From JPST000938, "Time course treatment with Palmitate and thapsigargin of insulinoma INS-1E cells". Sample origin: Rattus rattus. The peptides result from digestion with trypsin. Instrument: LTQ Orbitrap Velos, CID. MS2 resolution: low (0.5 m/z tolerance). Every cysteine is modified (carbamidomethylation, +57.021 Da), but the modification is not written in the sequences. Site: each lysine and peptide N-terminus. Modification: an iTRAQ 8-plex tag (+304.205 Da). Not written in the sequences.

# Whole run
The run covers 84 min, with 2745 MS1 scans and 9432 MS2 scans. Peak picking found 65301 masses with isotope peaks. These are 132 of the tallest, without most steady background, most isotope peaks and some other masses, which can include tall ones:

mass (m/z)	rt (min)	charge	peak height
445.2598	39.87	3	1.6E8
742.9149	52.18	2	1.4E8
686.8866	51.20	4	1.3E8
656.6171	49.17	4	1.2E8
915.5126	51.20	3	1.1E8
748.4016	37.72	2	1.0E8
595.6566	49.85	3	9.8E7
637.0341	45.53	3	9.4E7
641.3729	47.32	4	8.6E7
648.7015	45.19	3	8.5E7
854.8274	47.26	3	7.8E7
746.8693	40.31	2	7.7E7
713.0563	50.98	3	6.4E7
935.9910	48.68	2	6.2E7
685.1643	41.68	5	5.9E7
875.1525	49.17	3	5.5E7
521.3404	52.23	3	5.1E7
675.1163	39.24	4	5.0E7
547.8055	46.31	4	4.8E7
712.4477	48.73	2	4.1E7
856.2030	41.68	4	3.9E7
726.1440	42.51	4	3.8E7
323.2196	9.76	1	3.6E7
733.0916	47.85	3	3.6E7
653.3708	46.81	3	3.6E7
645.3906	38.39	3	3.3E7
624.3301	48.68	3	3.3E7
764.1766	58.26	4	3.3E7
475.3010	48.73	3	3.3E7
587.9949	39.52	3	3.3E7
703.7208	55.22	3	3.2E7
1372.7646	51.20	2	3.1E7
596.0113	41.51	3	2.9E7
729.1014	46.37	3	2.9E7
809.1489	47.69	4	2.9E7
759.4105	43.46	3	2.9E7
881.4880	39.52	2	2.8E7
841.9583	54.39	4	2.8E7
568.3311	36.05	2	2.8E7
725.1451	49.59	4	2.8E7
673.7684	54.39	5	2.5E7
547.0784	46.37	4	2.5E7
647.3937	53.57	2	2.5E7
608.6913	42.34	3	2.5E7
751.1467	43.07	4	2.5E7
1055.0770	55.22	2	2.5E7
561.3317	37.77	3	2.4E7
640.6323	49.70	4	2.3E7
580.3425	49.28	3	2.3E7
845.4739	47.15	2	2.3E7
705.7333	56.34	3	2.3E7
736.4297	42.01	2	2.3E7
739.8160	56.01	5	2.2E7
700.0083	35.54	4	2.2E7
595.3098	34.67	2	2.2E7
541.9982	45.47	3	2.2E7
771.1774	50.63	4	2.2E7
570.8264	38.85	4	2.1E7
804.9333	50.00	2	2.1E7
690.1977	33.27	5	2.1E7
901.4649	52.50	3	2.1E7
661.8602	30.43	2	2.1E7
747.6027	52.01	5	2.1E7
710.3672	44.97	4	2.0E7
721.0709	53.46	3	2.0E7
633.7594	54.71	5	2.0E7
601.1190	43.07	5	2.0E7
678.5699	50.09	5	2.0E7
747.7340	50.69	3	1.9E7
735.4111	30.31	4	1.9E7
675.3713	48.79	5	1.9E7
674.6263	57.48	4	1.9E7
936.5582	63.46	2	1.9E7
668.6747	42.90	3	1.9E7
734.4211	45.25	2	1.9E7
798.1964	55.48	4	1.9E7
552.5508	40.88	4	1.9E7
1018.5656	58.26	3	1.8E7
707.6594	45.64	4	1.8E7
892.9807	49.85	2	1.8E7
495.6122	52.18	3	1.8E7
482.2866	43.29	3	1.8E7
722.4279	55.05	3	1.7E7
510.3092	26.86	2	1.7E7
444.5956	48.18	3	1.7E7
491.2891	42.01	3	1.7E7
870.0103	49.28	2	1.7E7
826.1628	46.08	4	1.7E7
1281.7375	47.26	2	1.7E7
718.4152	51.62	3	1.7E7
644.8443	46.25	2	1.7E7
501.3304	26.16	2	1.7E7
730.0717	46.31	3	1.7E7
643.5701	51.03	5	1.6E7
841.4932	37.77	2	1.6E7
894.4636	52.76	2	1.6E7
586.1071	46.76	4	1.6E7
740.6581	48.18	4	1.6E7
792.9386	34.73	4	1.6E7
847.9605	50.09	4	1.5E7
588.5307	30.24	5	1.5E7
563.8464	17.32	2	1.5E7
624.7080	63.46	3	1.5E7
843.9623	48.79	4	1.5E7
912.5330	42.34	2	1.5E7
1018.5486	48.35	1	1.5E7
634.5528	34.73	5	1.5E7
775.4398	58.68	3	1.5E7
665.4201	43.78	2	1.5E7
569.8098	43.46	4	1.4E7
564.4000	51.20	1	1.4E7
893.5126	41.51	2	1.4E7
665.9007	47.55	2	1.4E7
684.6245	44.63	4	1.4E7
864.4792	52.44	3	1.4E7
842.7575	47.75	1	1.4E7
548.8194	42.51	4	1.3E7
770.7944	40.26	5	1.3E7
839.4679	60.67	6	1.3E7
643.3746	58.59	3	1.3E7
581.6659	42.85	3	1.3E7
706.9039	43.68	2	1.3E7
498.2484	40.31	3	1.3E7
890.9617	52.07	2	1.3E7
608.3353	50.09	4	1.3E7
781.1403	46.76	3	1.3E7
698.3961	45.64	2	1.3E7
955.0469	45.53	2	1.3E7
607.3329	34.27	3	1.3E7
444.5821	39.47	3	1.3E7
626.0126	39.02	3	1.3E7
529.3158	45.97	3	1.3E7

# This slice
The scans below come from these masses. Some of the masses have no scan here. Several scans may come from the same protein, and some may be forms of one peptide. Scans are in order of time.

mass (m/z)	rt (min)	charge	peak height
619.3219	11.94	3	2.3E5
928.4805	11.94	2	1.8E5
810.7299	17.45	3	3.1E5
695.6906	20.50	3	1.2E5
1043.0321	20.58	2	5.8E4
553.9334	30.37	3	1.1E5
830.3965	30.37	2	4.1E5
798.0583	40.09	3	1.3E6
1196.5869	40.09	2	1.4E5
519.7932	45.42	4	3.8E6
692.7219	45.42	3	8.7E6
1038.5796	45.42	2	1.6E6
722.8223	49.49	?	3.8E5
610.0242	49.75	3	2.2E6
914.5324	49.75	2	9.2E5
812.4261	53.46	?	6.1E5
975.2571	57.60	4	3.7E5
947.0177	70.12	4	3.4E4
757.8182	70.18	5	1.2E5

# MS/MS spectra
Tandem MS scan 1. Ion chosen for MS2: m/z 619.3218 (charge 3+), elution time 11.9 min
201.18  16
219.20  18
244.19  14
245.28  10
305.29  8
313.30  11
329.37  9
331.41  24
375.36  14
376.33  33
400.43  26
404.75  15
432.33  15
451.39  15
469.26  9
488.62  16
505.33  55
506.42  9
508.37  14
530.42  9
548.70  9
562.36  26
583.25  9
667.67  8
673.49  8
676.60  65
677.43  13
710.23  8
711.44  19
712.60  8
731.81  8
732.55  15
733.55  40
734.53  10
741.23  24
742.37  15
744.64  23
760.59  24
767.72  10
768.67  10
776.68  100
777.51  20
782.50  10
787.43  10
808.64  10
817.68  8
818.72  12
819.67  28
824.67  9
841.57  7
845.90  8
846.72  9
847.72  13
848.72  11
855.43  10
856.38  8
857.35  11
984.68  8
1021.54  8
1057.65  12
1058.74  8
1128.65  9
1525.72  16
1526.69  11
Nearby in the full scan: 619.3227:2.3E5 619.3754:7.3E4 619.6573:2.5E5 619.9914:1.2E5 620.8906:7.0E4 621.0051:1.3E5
Peptide: AEPASPAEAPQGDRR, probability 99%
Labelled peaks:
676.60: y13^2
505.33: b2
376.33: b1
400.43: y7^2
331.41: y2
741.23: y14^2
760.59: b5
711.44: y6-NH3
1525.72: b13
1057.65: b8
857.35: b6
313.30: y2-H2O
1526.69: b13 isotope
782.50: y7-NH3
1128.65: b9
506.42: b2 isotope
548.70: y10^2
1058.74: b8 isotope
673.49: b4
712.60: y6-NH3 isotope
667.67: y13-H2O^2
841.57: b14^2

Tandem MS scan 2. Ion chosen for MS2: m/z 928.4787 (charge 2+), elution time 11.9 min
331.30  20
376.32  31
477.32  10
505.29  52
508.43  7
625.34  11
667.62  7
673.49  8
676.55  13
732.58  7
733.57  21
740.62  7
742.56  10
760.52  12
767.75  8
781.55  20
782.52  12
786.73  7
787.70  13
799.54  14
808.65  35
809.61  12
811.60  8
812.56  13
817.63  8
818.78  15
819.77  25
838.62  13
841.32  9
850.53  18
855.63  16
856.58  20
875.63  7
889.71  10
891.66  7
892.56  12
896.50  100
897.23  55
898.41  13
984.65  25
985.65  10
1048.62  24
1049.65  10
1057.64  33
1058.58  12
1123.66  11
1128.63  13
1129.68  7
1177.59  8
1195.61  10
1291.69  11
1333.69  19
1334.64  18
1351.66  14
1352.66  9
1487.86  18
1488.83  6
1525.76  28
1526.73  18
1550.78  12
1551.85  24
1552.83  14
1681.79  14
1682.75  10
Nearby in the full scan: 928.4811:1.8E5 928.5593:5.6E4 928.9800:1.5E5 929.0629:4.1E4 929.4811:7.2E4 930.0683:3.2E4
The same neutral mass as scan 1, at another charge and at about the same time. Recurring here: that scan's b2, b4, b5, b8, b9, b13, y2 and y13^2.
Peptide: AEPASPAEAPQGDRR, probability 99%
Labelled peaks:
505.29: b2
1057.64: b8
376.32: b1
1525.76: b13
331.30: y2
1333.69: y13-H2O
1526.73: b13 isotope
799.54: y7
1681.79: b14
1351.66: y13
676.55: y13^2
1128.63: b9
1058.58: b8 isotope
760.52: b5
477.32: a2
1682.75: b14 isotope
742.56: b5-H2O
1352.66: y13 isotope
673.49: b4
667.62: y13-H2O^2
1129.68: b9 isotope

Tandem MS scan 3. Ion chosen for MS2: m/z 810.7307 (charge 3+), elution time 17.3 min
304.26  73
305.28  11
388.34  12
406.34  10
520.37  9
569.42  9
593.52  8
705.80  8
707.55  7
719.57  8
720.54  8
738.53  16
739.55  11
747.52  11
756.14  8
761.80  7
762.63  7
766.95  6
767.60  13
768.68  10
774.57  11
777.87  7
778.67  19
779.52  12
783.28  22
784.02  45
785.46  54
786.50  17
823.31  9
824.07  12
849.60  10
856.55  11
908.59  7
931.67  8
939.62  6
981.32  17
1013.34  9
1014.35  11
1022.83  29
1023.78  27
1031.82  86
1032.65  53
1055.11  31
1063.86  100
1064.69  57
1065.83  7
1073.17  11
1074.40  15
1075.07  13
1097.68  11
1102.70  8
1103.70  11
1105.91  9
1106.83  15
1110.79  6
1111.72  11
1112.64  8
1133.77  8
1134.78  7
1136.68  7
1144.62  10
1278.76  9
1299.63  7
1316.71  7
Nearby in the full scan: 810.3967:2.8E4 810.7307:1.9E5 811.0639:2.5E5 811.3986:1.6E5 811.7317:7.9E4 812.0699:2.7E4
Peptide: TYTDAM[Oxidation]QNYNGKDER, probability 99%
Labelled peaks:
1063.86: b13^2
304.26: y2
785.46: b4
1055.11: b13-H2O^2
1022.83: y6
786.50: b4 isotope
767.60: b4-H2O
856.55: b5
406.34: b1
569.42: b2
823.31: y11^2
1013.34: y14^2
931.67: y13^2
593.52: y7^2
908.59: y5
1299.63: y8
761.80: b10^2

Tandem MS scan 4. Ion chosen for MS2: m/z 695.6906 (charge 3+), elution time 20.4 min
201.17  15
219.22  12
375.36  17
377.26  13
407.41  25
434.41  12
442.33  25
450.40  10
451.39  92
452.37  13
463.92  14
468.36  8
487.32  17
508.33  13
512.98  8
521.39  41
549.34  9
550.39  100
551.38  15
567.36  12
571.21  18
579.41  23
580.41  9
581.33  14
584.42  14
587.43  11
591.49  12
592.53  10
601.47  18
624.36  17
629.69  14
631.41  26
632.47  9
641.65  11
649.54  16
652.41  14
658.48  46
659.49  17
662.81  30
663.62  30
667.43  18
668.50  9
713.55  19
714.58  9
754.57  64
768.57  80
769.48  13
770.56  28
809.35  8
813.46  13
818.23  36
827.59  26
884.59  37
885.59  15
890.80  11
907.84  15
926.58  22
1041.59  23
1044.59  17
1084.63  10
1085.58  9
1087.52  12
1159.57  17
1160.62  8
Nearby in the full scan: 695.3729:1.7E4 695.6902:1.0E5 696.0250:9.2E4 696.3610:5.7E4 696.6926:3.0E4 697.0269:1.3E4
Peptide: HEQNIDCGGGYVK, probability 99%
Labelled peaks:
550.39: y2
451.39: y1
768.57: b11^2
658.48: b9^2
521.39: b6^2
884.59: y6
818.23: b12^2
770.56: y4
827.59: y5
407.41: b4^2
442.33: b1
1041.59: b6
926.58: b5
713.55: y3
601.47: b7^2
1044.59: y7
1159.57: y8
649.54: b9-H2O^2
551.38: y2 isotope
885.59: y6 isotope
463.92: b5^2
452.37: y1 isotope
813.46: b4
714.58: y3 isotope
1160.62: y8 isotope

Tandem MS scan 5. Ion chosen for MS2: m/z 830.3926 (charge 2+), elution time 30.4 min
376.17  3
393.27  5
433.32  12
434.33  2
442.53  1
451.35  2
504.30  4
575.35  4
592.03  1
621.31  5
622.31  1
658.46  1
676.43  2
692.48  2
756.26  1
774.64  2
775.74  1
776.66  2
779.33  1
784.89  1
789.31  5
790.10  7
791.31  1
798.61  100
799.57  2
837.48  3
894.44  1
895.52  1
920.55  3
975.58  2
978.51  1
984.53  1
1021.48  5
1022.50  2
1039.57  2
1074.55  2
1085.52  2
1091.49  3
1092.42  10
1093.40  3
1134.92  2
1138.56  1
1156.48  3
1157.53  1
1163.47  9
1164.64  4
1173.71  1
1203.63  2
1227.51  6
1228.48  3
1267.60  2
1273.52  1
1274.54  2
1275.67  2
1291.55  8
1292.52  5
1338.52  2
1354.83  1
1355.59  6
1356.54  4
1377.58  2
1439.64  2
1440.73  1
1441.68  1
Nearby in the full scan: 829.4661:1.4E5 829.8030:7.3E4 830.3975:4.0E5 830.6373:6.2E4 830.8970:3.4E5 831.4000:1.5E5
Peptide: QAATM[Oxidation]SEVEW[Dioxidation]R, probability 90%
Labelled peaks:
433.32: b1
1227.51: y10
621.31: y4
393.27: y2
1021.48: b7-H2O
504.30: b2
575.35: b3
1156.48: y9
376.17: y2-NH3
837.48: y6
1228.48: y10 isotope
1085.52: y8
1267.60: b9
434.33: b1 isotope
1157.53: y9 isotope
622.31: y4 isotope

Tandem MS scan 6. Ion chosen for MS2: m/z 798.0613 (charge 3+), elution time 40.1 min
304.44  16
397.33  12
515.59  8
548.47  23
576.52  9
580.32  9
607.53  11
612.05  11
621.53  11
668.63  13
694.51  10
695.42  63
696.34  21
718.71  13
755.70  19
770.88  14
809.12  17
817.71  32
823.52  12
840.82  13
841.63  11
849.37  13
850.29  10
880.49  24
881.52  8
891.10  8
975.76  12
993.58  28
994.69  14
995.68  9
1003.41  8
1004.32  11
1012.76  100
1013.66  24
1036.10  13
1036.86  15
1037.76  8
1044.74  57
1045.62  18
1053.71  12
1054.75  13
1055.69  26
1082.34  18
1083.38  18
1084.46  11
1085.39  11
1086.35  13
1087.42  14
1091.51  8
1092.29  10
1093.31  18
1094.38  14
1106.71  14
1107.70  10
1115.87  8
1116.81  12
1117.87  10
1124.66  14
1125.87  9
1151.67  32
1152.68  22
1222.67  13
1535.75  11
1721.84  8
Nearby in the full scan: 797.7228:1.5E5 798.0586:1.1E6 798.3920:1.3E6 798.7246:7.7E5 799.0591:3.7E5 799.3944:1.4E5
Peptide: GW[Dioxidation]DQGLLGM[Oxidation]CEGEKR, probability 85%; or something unlisted, probability 15%
Labelled peaks:
695.42: b3
993.58: b6
880.49: b5
696.34: b3 isotope
304.44: y2^2
1106.71: b7
994.69: b6 isotope
849.37: y12^2
823.52: b4
397.33: y4^2
607.53: y2
1107.70: b7 isotope
580.32: b2
881.52: b5 isotope

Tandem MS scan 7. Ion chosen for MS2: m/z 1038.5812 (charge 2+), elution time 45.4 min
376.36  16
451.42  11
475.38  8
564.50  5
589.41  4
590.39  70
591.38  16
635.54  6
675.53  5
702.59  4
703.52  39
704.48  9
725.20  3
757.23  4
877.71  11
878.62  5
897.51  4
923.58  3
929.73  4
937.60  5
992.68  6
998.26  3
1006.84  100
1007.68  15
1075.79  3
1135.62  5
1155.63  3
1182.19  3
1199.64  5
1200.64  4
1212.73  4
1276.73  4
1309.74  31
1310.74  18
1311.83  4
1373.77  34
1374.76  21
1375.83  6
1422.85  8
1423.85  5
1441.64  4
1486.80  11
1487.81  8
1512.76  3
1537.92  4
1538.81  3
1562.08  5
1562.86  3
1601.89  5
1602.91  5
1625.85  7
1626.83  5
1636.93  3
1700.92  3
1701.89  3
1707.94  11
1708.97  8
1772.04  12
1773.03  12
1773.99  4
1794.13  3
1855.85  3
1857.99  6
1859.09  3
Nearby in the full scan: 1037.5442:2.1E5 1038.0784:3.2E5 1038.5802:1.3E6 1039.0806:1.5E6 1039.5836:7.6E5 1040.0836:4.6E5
Peptide: AVDIPHM[Oxidation]DIEALK, probability 99%
Labelled peaks:
590.39: b3
703.52: b4
1373.77: y9
1374.76: y9 isotope
376.36: b1
591.38: b3 isotope
877.71: y5
1486.80: y10
451.42: y1
704.48: b4 isotope
1487.81: y10 isotope
475.38: b2
1625.85: b12
992.68: y6
635.54: y3
1199.64: b8
1602.91: y11 isotope
675.53: a4
1626.83: b12 isotope
564.50: y2
937.60: b6
1601.89: y11
878.62: y5 isotope
1200.64: b8 isotope
1276.73: y8
1700.92: y12
1701.89: y12 isotope
1512.76: b11

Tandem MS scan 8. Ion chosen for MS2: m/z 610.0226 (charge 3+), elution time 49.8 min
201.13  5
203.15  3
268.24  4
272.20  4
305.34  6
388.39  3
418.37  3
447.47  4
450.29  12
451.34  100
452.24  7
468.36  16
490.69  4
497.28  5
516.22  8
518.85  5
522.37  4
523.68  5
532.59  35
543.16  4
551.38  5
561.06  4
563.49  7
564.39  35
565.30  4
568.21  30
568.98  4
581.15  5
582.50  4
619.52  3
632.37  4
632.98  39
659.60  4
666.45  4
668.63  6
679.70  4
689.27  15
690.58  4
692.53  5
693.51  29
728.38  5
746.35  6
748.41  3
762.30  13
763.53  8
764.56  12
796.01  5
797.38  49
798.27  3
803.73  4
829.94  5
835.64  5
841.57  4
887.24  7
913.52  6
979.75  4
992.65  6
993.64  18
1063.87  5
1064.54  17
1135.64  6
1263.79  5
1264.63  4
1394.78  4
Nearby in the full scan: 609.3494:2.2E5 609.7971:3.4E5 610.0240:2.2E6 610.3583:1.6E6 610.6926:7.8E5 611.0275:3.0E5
Peptide: YSLEPVAAELK, probability 99%
Labelled peaks:
451.34: y1
797.38: b4
632.98: b9^2
564.39: y2
532.59: b7^2
568.21: b8^2
693.51: y3
993.64: b6
1064.54: b7
689.27: b10^2
764.56: y4
516.22: y7^2
452.24: y1 isotope
1135.64: b8
497.28: b6^2
835.64: y5
565.30: y2 isotope
798.27: b4 isotope
418.37: y5^2

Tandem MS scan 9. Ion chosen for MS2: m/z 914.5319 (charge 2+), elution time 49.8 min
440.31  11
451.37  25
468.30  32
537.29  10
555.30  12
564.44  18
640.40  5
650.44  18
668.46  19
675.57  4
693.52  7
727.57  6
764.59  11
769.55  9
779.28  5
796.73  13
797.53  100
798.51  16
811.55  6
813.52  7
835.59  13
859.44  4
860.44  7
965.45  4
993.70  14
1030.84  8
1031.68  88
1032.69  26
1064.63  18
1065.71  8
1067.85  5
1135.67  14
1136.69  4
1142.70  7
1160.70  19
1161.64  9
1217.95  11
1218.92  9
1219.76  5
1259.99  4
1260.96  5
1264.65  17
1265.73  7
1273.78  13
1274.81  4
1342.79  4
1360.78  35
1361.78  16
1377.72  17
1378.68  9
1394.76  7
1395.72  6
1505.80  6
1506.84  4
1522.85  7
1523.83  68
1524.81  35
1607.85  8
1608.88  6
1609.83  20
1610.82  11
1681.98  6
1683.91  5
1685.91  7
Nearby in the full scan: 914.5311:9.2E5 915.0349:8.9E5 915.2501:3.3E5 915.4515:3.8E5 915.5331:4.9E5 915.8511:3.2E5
Same neutral mass as scan 8, at another charge and at about the same time. The peaks in common include that scan's b6, b7, b8, y1, y2, y3, y4 and y5.
Peptide: YSLEPVAAELK, probability 99%
Labelled peaks:
797.53: b4
1031.68: y7
1360.78: y10
468.30: b1
1032.69: y7 isotope
451.37: y1
668.46: b3
1160.70: y8
650.44: b3-H2O
1064.63: b7
564.44: y2
1264.65: b9
1377.72: b10
798.51: b4 isotope
1361.78: y10 isotope
993.70: b6
1135.67: b8
835.59: y5
1273.78: y9
555.30: b2
440.31: a1
764.59: y4
537.29: b2-H2O
1161.64: y8 isotope
769.55: a4
1378.68: b10 isotope
1065.71: b7 isotope
1265.73: b9 isotope
693.52: y3
1142.70: y8-H2O
640.40: a3
1274.81: y9 isotope
1136.69: b8 isotope
675.57: y3-H2O
1342.79: y10-H2O

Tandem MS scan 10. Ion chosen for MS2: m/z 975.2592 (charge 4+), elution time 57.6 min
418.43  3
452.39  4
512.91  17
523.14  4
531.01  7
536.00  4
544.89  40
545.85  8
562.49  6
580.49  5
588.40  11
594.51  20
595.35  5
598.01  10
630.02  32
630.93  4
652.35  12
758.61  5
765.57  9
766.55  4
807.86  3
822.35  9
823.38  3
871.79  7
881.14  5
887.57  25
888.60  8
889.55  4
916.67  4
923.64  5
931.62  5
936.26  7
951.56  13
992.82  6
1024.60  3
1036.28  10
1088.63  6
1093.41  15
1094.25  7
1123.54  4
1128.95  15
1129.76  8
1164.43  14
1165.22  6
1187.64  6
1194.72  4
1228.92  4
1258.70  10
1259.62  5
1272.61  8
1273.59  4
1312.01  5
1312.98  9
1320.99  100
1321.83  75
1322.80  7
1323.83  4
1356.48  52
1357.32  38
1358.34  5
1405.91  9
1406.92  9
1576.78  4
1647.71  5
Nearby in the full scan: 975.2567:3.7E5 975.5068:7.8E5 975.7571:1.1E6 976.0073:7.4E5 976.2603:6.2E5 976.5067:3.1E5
Peptide: M[Oxidation]AEIGEHVAPSEAANSLEQAQAAAERLGYPVLVR, probability 99%
Labelled peaks:
1320.99: y25^2
1356.48: y26^2
544.89: b7^2
630.02: b9^2
594.51: b8^2
1128.95: y21^2
1093.41: y20^2
1164.43: y22^2
951.56: b6
652.35: b3
1258.70: b9
1036.28: y19^2
1405.91: y27^2
765.57: b4
822.35: b5
1272.61: y11 or y24^2
936.26: y17^2
992.82: y18^2
1187.64: b8
1088.63: b7
1259.62: b9 isotope
452.39: b1
1228.92: y23^2
766.55: b4 isotope
523.14: b2
1576.78: b28^2
916.67: y8
823.38: b5 isotope

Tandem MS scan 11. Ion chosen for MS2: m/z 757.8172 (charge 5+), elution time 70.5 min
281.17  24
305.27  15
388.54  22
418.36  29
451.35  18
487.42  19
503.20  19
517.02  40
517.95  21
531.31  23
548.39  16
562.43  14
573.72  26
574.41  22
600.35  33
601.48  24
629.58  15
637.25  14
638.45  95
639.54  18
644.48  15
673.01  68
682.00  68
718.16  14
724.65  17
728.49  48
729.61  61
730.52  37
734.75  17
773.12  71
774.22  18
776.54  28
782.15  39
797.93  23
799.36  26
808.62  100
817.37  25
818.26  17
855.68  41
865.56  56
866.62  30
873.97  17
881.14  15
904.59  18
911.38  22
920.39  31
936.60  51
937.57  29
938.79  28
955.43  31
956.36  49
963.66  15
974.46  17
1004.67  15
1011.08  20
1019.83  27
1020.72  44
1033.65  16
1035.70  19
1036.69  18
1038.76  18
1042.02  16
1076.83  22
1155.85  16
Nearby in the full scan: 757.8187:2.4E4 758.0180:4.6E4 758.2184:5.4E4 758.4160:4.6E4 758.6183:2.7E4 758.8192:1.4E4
Peptide: RAEDQELESLSAIEAELEKVAHQLQALR, probability 99%
Labelled peaks:
638.45: b8^2
682.00: b9^2
865.56: y7
936.60: y8
728.49: y6
855.68: y12^2
782.15: b11^2
600.35: y5
920.39: y13^2
866.62: y7 isotope
937.57: y8 isotope
776.54: b4
817.37: b12^2
1076.83: y16^2
487.42: y4
1035.70: y9
904.59: b5
1038.76: b16^2
734.75: y10^2
873.97: b13^2
974.46: b21^3 or b15^2
1155.85: y18^2
1033.65: b6

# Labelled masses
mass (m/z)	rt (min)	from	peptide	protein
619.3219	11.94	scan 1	AEPASPAEAPQGDRR	Mybbp1a
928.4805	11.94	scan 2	AEPASPAEAPQGDRR	Mybbp1a
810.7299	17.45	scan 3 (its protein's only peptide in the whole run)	TYTDAM[Oxidation]QNYNGKDER	Tspan7 (rests on one peptide)
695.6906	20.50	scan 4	HEQNIDCGGGYVK	Calr
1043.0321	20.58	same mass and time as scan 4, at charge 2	HEQNIDCGGGYVK	Calr
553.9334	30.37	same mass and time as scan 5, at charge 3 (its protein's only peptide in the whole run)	QAATM[Oxidation]SEVEW[Dioxidation]R	Srp68 (rests on one peptide)
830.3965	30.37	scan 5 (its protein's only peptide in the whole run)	QAATM[Oxidation]SEVEW[Dioxidation]R	Srp68 (rests on one peptide)
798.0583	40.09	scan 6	GW[Dioxidation]DQGLLGM[Oxidation]CEGEKR	Fkbp2
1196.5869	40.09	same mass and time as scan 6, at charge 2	GW[Dioxidation]DQGLLGM[Oxidation]CEGEKR	Fkbp2
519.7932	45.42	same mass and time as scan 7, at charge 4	AVDIPHM[Oxidation]DIEALK	Rpl10a
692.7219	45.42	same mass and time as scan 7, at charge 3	AVDIPHM[Oxidation]DIEALK	Rpl10a
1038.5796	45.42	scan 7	AVDIPHM[Oxidation]DIEALK	Rpl10a
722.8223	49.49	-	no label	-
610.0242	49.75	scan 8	YSLEPVAAELK	Pgk1
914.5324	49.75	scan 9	YSLEPVAAELK	Pgk1
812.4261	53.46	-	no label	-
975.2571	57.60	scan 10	M[Oxidation]AEIGEHVAPSEAANSLEQAQAAAERLGYPVLVR	Cad
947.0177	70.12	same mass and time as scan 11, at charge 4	RAEDQELESLSAIEAELEKVAHQLQALR	Chga
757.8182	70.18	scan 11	RAEDQELESLSAIEAELEKVAHQLQALR	Chga